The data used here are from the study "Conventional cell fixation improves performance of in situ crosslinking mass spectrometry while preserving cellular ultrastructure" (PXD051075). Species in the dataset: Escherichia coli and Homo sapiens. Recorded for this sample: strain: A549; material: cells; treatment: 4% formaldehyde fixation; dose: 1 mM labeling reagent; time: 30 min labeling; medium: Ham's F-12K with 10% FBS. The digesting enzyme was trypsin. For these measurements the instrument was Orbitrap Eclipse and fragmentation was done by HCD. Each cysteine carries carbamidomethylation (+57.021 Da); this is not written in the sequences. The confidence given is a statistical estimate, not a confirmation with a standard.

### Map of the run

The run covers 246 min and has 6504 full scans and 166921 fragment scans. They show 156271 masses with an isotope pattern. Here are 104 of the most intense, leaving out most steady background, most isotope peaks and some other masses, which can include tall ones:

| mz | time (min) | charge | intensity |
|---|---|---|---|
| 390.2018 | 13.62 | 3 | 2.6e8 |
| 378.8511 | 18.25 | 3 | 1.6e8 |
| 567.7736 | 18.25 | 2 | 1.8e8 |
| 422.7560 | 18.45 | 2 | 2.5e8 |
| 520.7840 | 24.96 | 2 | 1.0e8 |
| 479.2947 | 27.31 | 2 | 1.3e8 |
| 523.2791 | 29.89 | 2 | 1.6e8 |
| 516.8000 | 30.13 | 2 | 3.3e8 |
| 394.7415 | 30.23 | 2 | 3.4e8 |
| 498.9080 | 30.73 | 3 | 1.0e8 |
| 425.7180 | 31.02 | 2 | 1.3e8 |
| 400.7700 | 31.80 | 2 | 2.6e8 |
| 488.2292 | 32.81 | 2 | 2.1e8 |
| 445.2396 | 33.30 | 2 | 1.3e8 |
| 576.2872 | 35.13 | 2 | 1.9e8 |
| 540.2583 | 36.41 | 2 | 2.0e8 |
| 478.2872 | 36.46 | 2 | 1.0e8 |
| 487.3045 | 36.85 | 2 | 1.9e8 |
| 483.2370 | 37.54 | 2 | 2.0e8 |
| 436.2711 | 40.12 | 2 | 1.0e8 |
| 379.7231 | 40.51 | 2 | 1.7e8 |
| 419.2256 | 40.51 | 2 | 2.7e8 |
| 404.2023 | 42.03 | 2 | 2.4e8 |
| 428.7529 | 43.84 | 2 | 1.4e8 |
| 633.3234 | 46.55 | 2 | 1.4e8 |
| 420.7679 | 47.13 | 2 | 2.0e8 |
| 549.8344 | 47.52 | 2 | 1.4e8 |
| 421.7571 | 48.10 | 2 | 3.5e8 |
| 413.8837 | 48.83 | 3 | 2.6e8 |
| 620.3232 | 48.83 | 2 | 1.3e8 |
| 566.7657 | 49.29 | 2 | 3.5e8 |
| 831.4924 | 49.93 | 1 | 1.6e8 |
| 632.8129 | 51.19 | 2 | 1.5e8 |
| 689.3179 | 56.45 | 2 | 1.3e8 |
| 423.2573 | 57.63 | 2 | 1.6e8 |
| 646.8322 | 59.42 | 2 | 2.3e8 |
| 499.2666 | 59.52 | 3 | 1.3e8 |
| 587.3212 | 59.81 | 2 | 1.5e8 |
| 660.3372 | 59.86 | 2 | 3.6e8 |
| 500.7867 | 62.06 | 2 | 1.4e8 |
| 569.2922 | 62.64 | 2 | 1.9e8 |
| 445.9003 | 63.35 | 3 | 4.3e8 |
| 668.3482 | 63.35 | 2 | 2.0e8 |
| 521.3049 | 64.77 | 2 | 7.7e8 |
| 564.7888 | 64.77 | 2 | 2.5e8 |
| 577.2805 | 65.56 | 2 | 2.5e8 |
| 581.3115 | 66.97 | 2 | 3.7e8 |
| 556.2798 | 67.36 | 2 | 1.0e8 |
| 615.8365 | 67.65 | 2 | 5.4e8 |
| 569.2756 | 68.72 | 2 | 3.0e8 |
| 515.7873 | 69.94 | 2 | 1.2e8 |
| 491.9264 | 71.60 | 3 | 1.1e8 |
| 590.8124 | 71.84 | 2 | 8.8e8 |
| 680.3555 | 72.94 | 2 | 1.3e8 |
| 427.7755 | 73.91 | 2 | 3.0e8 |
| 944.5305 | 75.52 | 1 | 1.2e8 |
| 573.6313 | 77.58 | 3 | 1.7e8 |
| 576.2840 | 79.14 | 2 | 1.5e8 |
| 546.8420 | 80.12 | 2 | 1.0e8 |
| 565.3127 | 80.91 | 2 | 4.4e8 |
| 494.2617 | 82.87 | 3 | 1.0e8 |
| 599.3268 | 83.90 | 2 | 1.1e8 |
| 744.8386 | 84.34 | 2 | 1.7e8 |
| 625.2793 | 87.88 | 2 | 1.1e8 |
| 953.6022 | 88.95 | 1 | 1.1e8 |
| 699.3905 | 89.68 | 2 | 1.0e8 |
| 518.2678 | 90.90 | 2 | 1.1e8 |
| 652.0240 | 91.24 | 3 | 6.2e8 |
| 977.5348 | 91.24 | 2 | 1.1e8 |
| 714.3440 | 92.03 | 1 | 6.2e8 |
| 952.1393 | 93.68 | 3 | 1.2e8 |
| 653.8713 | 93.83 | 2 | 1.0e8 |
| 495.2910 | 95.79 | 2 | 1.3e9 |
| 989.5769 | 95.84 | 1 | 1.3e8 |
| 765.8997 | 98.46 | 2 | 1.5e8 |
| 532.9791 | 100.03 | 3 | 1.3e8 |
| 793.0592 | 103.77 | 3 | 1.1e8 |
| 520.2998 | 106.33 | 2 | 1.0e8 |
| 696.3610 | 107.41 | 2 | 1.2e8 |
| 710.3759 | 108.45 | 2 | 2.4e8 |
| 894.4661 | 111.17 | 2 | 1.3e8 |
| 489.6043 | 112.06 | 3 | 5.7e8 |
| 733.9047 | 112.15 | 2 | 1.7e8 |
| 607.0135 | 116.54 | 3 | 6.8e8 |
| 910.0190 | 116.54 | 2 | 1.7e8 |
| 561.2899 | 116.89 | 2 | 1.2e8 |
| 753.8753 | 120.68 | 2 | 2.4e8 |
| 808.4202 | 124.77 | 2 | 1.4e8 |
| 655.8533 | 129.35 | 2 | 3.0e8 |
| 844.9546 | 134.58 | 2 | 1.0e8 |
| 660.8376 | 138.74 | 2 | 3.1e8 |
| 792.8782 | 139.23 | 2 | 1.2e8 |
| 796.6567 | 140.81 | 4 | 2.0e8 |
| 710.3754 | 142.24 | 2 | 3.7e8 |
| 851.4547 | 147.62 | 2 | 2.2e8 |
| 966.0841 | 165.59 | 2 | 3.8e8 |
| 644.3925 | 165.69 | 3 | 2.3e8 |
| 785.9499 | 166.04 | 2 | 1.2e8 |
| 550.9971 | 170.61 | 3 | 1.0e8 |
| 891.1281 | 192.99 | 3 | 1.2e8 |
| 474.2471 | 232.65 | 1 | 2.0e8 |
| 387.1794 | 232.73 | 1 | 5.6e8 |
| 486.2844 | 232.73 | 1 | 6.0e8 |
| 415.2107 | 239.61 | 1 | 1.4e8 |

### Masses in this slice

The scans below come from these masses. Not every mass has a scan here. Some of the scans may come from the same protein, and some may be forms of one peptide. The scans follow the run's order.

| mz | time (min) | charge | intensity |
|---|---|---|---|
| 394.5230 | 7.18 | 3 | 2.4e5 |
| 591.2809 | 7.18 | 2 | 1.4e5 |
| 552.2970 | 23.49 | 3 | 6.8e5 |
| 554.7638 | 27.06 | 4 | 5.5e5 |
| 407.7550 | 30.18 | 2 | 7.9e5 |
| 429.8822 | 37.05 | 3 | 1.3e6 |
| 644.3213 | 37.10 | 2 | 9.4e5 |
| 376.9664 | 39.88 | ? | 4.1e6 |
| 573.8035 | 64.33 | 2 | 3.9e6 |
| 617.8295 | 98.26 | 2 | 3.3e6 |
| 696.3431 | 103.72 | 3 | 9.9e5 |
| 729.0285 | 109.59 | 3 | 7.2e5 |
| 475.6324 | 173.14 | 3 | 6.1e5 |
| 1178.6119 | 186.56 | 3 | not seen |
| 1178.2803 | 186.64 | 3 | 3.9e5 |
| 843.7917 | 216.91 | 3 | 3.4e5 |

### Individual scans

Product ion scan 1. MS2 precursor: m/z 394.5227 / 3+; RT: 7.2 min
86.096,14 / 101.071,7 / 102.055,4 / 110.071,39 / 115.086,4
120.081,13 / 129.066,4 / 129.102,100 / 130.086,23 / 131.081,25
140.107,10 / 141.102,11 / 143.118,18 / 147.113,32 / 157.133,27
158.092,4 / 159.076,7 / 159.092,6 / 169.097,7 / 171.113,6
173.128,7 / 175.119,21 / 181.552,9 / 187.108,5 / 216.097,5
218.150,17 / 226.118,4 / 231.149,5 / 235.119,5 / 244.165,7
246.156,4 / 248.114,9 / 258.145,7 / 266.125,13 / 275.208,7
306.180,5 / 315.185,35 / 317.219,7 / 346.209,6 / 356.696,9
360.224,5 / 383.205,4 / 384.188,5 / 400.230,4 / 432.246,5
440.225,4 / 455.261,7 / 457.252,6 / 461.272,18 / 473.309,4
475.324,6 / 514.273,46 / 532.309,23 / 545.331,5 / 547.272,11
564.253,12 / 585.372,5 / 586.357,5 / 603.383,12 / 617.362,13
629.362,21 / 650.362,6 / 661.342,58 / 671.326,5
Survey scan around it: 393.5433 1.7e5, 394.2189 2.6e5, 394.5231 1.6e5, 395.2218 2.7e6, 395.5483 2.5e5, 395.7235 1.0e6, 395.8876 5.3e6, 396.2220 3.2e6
Likeliest peptide: GAHPSGGADDVAK (firm)
What each peak is: a2 at 101.07; immonium H at 110.07; b2 at 129.07; y1-H2O at 129.10; y1-NH3 at 130.09; y1 at 147.11; y2 at 218.15; b3-H2O at 248.11; b3 at 266.13; y3 at 317.22; y4 at 432.25; y5 at 547.27; b7 at 564.25
Apparently also in the isolation window: KFGGPGAR, 2+, precursor 395.22. Ions: y1 at 175.12; y2 at 246.16; y4 at 400.23; y5 at 457.25; y6 at 514.27; y7 at 661.34

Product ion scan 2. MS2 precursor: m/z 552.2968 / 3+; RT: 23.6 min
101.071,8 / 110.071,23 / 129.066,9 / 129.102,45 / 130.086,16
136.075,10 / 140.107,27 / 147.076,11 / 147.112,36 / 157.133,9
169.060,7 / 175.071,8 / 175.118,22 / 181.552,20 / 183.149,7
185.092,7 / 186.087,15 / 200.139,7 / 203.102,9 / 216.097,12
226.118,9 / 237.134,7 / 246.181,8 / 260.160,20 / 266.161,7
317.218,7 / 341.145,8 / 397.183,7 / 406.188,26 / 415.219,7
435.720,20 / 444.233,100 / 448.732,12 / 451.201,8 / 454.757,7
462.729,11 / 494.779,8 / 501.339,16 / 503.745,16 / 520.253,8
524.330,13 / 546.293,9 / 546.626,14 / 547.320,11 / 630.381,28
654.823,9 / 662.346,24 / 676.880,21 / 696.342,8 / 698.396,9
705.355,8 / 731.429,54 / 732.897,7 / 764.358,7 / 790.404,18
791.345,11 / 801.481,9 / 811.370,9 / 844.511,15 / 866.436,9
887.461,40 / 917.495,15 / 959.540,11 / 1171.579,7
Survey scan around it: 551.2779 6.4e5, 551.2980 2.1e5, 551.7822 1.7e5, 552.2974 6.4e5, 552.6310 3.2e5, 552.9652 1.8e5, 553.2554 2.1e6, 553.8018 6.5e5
Likeliest peptide: SSQHKQDLTEK[Propionyl]AVK (good)
What each peak is: immonium Q at 101.07; immonium H at 110.07; y1-H2O at 129.10; y1-NH3 at 130.09; a2 at 147.08; y1 at 147.11; b2 at 175.07; y2 at 246.18; y3 at 317.22; b7-H2O++ at 397.18; b7++ at 406.19; internal TEK[Propionyl] at 415.22; b8++ at 462.73; y4 at 501.34; precursor-H2O+++ at 546.29; precursor-NH3+++ at 546.63; y5 at 630.38; y11++ at 676.88; b6 at 696.34; b12++ at 705.36; y6 at 731.43; b7 at 811.37; y7 at 844.51; y8 at 959.54

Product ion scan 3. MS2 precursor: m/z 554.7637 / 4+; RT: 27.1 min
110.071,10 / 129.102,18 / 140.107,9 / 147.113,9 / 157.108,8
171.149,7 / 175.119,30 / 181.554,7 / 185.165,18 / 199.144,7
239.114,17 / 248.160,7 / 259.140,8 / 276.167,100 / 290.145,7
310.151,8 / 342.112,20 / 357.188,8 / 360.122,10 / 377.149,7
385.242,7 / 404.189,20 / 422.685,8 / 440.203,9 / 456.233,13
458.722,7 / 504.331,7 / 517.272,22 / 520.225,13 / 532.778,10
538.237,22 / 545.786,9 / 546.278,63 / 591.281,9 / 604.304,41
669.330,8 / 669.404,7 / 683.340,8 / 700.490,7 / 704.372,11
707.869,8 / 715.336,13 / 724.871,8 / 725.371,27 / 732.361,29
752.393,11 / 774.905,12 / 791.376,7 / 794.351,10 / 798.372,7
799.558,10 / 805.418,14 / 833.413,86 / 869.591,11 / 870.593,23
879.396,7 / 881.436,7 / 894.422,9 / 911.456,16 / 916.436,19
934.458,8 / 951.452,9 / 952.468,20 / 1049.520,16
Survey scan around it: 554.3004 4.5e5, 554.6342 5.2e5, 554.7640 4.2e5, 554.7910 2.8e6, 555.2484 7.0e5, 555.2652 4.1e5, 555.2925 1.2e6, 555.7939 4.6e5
Likeliest peptide: GGHGAASPSEK[Propionyl]GAHPSGGADDVAK (tentative)
What each peak is: immonium H at 110.07; y1-H2O at 129.10; y1 at 147.11; y10++ at 458.72; b7-H2O at 520.23; b7 at 538.24; y13++ at 591.28; y14++ at 683.34; y16++ at 791.38; y10 at 916.44

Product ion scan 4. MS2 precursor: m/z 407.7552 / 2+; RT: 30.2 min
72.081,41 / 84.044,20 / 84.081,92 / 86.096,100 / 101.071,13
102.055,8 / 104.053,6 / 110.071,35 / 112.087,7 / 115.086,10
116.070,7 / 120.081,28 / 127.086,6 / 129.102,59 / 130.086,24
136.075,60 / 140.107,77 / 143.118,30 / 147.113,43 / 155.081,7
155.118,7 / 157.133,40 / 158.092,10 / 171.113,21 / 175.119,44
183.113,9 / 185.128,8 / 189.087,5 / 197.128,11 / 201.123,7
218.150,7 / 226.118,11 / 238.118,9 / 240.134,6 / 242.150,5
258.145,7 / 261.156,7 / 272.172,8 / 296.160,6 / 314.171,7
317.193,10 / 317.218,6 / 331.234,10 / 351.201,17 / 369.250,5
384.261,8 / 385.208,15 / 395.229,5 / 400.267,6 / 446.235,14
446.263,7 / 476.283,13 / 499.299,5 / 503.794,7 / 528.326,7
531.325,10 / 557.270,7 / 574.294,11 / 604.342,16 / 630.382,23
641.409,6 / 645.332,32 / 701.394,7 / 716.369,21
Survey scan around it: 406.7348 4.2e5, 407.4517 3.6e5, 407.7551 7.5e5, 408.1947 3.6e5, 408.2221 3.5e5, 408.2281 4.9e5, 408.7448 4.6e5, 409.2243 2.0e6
Likeliest peptide: ALK[Propionyl]EAVK (speculative); alternatively ALEALVAK (speculative)
The evidence is split between these peptides.
What each peak is, assuming the first: immonium V at 72.08; immonium E-H2O at 84.04; immonium K-NH3 at 84.08; immonium L/I at 86.10; immonium E at 102.06; y1-H2O at 129.10; y1-NH3 at 130.09; y1 at 147.11; a2 at 157.13; b2 at 185.13; y3 at 317.22; b3 at 369.25; internal K[Propionyl]EA at 385.21; y4 at 446.26; y5 at 630.38

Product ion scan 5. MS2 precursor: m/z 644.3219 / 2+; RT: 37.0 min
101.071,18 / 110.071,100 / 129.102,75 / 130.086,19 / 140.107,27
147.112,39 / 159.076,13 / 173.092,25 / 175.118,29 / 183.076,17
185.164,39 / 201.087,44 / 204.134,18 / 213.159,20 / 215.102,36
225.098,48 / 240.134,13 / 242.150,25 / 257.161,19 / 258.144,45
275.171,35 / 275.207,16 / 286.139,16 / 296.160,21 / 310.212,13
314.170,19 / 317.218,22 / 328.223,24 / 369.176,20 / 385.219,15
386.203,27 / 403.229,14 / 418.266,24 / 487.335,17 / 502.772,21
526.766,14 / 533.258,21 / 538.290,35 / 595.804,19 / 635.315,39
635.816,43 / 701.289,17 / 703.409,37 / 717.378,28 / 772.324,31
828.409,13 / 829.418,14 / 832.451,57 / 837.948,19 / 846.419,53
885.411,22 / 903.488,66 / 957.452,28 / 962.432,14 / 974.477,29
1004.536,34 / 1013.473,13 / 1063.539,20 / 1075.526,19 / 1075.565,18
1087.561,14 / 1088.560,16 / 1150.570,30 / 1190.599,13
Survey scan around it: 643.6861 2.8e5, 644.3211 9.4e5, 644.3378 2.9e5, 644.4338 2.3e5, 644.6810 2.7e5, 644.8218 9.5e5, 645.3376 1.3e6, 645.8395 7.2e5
Likeliest peptide: HSEAFEALQQK (firm)
What each peak is: immonium Q at 101.07; immonium H at 110.07; y1-H2O at 129.10; y1-NH3 at 130.09; y1 at 147.11; b2 at 225.10; y2-H2O at 257.16; y2-NH3 at 258.14; y2 at 275.17; internal EAL-H2O at 296.16; internal EAL at 314.17; y3-H2O at 385.22; y3-NH3 at 386.20; y3 at 403.23; precursor-H2O++ at 635.32; precursor-H2O++ 13C at 635.82; b6 at 701.29; b7 at 772.32; b8 at 885.41; b9 at 1013.47; y9 at 1063.54; y10 at 1150.57

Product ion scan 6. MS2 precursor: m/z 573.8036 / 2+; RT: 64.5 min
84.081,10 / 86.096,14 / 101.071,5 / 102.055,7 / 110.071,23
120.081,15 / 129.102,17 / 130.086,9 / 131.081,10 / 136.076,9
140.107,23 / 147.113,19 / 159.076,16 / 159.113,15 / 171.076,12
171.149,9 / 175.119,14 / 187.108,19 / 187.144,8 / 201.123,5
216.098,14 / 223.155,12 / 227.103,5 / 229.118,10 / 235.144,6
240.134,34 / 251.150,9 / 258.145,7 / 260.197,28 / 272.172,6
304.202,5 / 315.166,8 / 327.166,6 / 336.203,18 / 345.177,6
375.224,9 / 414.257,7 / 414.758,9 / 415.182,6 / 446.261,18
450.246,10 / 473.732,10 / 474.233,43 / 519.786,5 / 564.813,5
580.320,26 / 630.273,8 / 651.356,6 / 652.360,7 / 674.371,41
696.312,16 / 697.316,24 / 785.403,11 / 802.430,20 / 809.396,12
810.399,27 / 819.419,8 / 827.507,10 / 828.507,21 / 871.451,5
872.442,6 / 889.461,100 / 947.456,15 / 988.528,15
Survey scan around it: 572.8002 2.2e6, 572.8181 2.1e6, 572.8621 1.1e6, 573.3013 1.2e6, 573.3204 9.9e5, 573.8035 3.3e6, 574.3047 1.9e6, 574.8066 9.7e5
Likeliest peptide: ASVSQVEADLK (firm)
What each peak is: immonium K-NH3 at 84.08; immonium L/I at 86.10; immonium Q at 101.07; immonium E at 102.06; y1-H2O at 129.10; y1-NH3 at 130.09; a2 at 131.08; y1 at 147.11; b2 at 159.08; b3-H2O at 240.13; b3 at 258.15; y2 at 260.20; internal VSQ at 315.17; b4-H2O at 327.17; b4 at 345.18; y3 at 375.22; internal VEAD at 415.18; y4 at 446.26; y6 at 674.37; y7-NH3 at 785.40; y7 at 802.43; y8-H2O at 871.45; y8-NH3 at 872.44; y8 at 889.46; y9 at 988.53
Apparently also in the isolation window: VVHIMDFQR, 2+, precursor 572.80. Ions: y1 at 175.12; b3 at 336.20; y3 at 450.25; y5 at 696.31; y6 at 809.40

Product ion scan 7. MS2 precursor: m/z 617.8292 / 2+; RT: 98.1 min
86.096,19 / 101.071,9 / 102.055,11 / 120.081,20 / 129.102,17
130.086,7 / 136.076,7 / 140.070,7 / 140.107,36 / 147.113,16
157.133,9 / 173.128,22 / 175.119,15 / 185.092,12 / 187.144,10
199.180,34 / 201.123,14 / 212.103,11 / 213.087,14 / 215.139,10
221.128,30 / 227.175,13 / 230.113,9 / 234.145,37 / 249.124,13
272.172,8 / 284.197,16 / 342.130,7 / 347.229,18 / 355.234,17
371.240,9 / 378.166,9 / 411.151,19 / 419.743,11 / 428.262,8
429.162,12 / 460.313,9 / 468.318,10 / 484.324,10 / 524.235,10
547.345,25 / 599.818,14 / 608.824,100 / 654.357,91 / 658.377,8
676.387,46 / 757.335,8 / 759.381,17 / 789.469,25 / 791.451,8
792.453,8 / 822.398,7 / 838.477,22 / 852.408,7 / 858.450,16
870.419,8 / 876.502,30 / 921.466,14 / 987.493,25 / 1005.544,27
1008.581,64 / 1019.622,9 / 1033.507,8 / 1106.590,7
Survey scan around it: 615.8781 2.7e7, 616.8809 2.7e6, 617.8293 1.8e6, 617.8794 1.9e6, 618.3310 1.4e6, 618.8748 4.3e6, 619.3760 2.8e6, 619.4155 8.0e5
Likeliest peptide: QTESLESLLSK (firm)
What each peak is: immonium L/I at 86.10; a1 at 101.07; immonium E at 102.06; y1-H2O at 129.10; y1-NH3 at 130.09; y1 at 147.11; b2-H2O at 212.10; b2-NH3 at 213.09; b2 at 230.11; y2 at 234.15; b3-NH3 at 342.13; y3 at 347.23; b4-NH3 at 429.16; y4 at 460.31; y5 at 547.35; precursor-H2O++ at 608.82; y6-H2O at 658.38; y6 at 676.39; b7-H2O at 757.34; y7 at 789.47; b8-H2O at 870.42; y8 at 876.50; y9 at 1005.54; y10 at 1106.59
Apparently also in the isolation window: TFEVCDLPVR, 2+, precursor 618.31. Ions: y1 at 175.12; b2 at 249.12; y3 at 371.24; b3 at 378.17; y4 at 484.32; y6 at 759.38; y7 at 858.45; y8 at 987.49

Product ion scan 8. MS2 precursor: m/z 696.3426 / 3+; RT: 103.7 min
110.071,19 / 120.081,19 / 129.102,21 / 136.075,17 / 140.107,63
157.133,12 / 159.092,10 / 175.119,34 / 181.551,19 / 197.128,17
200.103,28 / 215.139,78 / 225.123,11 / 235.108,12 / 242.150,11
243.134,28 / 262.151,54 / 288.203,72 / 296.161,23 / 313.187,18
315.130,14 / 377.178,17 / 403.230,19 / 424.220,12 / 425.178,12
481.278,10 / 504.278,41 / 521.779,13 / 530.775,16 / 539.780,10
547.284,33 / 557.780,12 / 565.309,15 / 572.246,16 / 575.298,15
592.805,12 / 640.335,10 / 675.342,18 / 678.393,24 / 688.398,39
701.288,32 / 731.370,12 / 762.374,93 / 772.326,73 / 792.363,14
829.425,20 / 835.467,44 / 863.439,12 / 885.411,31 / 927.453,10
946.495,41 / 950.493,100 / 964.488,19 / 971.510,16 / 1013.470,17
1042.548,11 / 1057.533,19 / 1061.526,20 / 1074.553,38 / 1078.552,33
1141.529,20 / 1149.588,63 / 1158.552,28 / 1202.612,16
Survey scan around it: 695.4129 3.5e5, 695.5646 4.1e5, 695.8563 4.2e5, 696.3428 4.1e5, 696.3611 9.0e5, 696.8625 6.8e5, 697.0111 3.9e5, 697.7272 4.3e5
Relative to scan 5, the neutral mass is about 799.38 Da heavier. The peaks in common include that scan's b6, b7, b8 and b9. Shifted by that mass: scan 5's y1 to 946.50 (y8 here), y2 to 1074.55 (y9 here), y3 to 1202.61 (y10 here).
Likeliest peptide: HSEAFEALQQK[Propionyl]SQGLDSR (good)
What each peak is: immonium H at 110.07; immonium F at 120.08; y1 at 175.12; y2 at 262.15; internal ALQ at 313.19; y3 at 377.18; b4 at 425.18; y5 at 547.28; b5 at 572.25; y10-H2O++ at 592.81; y6 at 675.34; b6 at 701.29; y7 at 762.37; b7 at 772.33; b8 at 885.41; y8 at 946.50; b9 at 1013.47; y9-NH3 at 1057.53; y9 at 1074.55; b10 at 1141.53; y10 at 1202.61

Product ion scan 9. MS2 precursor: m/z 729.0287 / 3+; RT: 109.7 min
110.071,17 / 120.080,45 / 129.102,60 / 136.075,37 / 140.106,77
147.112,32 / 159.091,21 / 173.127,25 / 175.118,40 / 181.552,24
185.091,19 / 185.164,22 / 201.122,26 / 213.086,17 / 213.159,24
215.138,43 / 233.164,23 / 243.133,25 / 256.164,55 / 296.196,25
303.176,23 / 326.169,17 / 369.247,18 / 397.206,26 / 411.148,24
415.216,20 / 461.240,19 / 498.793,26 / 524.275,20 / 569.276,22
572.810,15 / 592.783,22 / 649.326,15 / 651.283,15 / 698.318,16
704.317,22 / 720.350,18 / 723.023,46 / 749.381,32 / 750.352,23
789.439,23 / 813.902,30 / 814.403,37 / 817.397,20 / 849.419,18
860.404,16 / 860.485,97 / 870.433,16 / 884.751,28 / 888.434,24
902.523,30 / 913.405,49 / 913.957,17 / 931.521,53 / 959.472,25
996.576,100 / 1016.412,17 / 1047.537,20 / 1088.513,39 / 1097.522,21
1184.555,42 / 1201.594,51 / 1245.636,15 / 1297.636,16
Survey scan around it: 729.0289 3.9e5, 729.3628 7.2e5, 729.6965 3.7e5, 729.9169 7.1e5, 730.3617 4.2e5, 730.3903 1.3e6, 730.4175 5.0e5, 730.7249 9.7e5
Against scan 7, the neutral mass is about 950.42 Da heavier. Moved by the same mass: that scan's y1 to 1097.52 (y8 here), y2 to 1184.56 (y9 here), y3 to 1297.64 (y10 here).
Likeliest peptide: QTESLESLLSK[Propionyl]SQEHEQR (good)
What each peak is: immonium H at 110.07; y1 at 175.12; b2-NH3 at 213.09; y2 at 303.18; y4 at 569.28; y9++ at 592.78; y10++ at 649.33; y5 at 698.32; precursor-H2O+++ at 723.02; y12++ at 749.38; y13++ at 813.90; y13++ 13C at 814.40; y14++ at 870.43; b8 at 888.43; y7 at 913.41; y15++ at 913.96; y8 at 1097.52; y9 at 1184.56; y10 at 1297.64

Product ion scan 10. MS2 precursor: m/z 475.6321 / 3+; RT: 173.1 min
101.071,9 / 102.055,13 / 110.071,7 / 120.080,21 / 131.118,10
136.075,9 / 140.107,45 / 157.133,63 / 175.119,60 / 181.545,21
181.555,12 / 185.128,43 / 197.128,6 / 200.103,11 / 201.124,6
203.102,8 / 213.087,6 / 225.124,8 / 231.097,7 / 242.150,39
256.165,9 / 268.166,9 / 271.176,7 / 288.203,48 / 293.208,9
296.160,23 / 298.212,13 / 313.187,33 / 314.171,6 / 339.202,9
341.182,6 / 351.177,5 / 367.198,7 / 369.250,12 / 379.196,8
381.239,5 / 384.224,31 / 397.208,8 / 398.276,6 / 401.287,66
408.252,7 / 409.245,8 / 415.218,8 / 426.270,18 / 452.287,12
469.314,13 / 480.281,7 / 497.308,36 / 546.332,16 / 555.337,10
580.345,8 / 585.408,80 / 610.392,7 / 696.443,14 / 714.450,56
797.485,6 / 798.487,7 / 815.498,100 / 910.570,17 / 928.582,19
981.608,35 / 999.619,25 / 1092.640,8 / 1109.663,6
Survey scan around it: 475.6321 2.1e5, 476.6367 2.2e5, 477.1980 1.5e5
Likeliest peptide: LALQALTEK[Propionyl]LLR (good)
What each peak is: immonium Q at 101.07; immonium E at 102.06; a2 at 157.13; y1 at 175.12; b2 at 185.13; internal QA at 200.10; internal TE-CO at 203.10; internal TE-H2O at 213.09; internal TE at 231.10; internal LQ at 242.15; y2-NH3 at 271.18; y2 at 288.20; y4++ at 293.21; internal EK[Propionyl]-H2O at 296.16; b3 at 298.21; internal ALQ at 313.19; internal EK[Propionyl] at 314.17; internal ALQA at 384.22; internal TEK[Propionyl]-H2O at 397.21; a4 at 398.28; y3 at 401.29; y6++ at 408.25; b4-NH3 at 409.25; internal TEK[Propionyl] at 415.22; b4 at 426.27; a5 at 469.31; b5-NH3 at 480.28; b5 at 497.31; y9-H2O++ at 555.34; y4 at 585.41; b6 at 610.39; y5-H2O at 696.44; y5 at 714.45; y6-H2O at 797.49; y6 at 815.50; y7-H2O at 910.57; y7 at 928.58; y8-H2O at 981.61; y8 at 999.62; y9-H2O at 1109.66

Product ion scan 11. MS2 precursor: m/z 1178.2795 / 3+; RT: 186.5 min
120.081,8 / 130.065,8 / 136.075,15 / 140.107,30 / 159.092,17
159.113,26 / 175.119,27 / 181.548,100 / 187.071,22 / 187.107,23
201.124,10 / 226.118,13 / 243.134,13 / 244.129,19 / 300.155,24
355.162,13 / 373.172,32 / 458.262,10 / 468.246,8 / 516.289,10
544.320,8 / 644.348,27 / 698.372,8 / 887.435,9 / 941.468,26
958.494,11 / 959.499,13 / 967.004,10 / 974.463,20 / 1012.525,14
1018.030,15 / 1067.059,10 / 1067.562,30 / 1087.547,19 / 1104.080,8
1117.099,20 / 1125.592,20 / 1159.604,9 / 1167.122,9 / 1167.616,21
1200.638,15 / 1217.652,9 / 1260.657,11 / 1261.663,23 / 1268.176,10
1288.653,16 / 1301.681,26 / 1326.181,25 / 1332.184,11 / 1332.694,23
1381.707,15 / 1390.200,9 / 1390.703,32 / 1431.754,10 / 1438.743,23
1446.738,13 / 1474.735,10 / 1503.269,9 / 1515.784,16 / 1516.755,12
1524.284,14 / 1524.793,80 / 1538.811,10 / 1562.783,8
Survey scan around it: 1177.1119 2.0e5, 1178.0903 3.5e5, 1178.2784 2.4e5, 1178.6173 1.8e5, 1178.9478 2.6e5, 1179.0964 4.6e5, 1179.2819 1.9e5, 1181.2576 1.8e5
Likeliest peptide: SVGELPSTVESLQK[Propionyl]VQEQVHTLLSQDQAQAAR (fair)
What each peak is: a2 at 159.11; y1 at 175.12; b2 at 187.11; b3-H2O at 226.12; b3 at 244.13; internal GEL at 300.16; b4-H2O at 355.16; b4 at 373.17; b5-H2O at 468.25; y5 at 516.29; y6 at 644.35; y8 at 887.44; y9 at 974.46; y10 at 1087.55; y20++ at 1167.62; y11 at 1200.64; y12 at 1301.68; y23++ at 1332.18; y23++ 13C at 1332.69; y24++ at 1381.71; y13 at 1438.74; y27-NH3++ at 1515.78; y27++ at 1524.28

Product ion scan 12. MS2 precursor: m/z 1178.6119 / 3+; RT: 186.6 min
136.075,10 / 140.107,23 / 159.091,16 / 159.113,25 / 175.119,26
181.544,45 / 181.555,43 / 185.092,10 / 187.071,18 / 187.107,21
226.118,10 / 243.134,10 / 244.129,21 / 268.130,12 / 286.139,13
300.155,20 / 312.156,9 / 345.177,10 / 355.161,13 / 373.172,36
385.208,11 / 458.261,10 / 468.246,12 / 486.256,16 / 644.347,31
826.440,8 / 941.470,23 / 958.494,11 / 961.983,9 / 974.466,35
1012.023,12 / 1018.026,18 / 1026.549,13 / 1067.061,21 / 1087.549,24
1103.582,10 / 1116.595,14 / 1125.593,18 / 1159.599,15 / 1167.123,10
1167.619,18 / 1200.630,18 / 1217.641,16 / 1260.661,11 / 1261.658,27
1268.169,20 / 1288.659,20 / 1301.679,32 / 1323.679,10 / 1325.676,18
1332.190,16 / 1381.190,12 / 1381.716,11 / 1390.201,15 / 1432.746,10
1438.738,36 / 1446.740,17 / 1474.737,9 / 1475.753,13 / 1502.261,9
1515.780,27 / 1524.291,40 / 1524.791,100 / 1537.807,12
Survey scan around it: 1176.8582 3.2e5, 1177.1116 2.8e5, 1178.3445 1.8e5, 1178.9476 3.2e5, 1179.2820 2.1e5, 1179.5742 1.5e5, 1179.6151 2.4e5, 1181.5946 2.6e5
Likeliest peptide: SVGELPSTVESLQK[Propionyl]VQEQVHTLLSQDQAQAAR selected as M+1 (good)
What each peak is: a2 at 159.11; y1 at 175.12; internal PS at 185.09; internal GE at 187.07; b2 at 187.11; b3-H2O at 226.12; internal EL at 243.13; b3 at 244.13; internal VGE-H2O at 268.13; internal VGE at 286.14; internal GEL at 300.16; a4 at 345.18; b4-H2O at 355.16; b4 at 373.17; internal PSTV at 385.21; a5 at 458.26; b5-H2O at 468.25; b5 at 486.26; y6 at 644.35; y17++ at 961.98; y9 at 974.47; y10 at 1087.55; y19++ at 1103.58; y20++ at 1167.62; y11 at 1200.63; y12 at 1301.68; y23++ at 1332.19; y24++ at 1381.72; y13 at 1438.74; y26++ at 1475.75; y27-NH3++ at 1515.78; y27++ at 1524.29; y27++ 13C at 1524.79; y14 at 1537.81

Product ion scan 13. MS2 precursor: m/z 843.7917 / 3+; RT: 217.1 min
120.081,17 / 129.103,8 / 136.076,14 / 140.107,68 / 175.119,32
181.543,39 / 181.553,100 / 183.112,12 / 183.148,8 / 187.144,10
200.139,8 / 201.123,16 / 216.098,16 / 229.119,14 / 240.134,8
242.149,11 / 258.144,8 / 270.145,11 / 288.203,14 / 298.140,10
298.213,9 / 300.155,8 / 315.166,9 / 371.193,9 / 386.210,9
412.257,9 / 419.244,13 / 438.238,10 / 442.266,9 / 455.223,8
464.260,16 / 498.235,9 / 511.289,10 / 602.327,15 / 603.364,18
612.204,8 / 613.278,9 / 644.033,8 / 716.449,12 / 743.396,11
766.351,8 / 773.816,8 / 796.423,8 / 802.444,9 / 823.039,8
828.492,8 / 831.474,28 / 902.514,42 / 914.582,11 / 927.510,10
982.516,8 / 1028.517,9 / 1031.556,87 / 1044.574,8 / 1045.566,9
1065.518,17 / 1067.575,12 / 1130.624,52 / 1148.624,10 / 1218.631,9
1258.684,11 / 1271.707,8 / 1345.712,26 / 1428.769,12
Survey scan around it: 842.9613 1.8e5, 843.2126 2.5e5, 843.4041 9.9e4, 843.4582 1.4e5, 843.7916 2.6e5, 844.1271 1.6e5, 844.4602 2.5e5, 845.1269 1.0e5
Likeliest peptide: LSSLDNLK[Propionyl]ASVSQVEADLK[Propionyl]MLR (good)
What each peak is: y1 at 175.12; b2-H2O at 183.11; b2 at 201.12; internal SQ at 216.10; internal LD at 229.12; internal ASV-H2O at 240.13; internal ASV at 258.14; b3-H2O at 270.15; y2 at 288.20; internal LK[Propionyl] at 298.21; internal VEA at 300.16; internal VSQ at 315.17; internal NLK[Propionyl] at 412.26; y3 at 419.24; internal K[Propionyl]ASV at 442.27; b8++ at 464.26; y4 at 603.36; b6-NH3 at 613.28; y5 at 716.45; b7 at 743.40; y6 at 831.47; y7 at 902.51; b8 at 927.51; y8 at 1031.56; b10-H2O at 1067.58; y9 at 1130.62; y10 at 1258.68; y11 at 1345.71

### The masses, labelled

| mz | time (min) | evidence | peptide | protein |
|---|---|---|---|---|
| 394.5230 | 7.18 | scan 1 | GAHPSGGADDVAK | CKAP4 |
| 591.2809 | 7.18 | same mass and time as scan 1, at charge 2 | GAHPSGGADDVAK | CKAP4 |
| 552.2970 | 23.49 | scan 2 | SSQHKQDLTEK[Propionyl]AVK | CKAP4 |
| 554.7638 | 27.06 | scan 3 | GGHGAASPSEK[Propionyl]GAHPSGGADDVAK (only a guess) | CKAP4, if the peptide is right |
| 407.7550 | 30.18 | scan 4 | ALK[Propionyl]EAVK (only a guess) | CKAP4 (or a close relative), if the peptide is right |
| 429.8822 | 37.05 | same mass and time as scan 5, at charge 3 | HSEAFEALQQK | CKAP4 |
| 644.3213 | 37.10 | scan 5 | HSEAFEALQQK | CKAP4 |
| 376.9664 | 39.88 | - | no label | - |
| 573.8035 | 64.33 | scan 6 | ASVSQVEADLK | CKAP4 |
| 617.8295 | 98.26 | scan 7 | QTESLESLLSK | CKAP4 |
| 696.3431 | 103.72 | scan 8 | HSEAFEALQQK[Propionyl]SQGLDSR | CKAP4 |
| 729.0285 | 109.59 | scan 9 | QTESLESLLSK[Propionyl]SQEHEQR | CKAP4 |
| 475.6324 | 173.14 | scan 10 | LALQALTEK[Propionyl]LLR | CKAP4 |
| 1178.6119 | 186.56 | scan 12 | SVGELPSTVESLQK[Propionyl]VQEQVHTLLSQDQAQAAR selected as M+1 | CKAP4 |
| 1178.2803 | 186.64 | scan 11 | SVGELPSTVESLQK[Propionyl]VQEQVHTLLSQDQAQAAR (uncertain) | CKAP4, if the peptide is right |
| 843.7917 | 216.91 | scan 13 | LSSLDNLK[Propionyl]ASVSQVEADLK[Propionyl]MLR | CKAP4 |

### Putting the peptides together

- Scans 1, 2, 5, 6, 7, 8, 9, 10, 12 and 13: 10 peptides of Cytoskeleton-associated protein 4 (CKAP4, Q07065). These scans cover residues 22-34, 178-191, 347-358, 395-412, 430-447, 492-523 and 533-554 of its 602 residues. Scans 3, 4 and 11 may belong here too.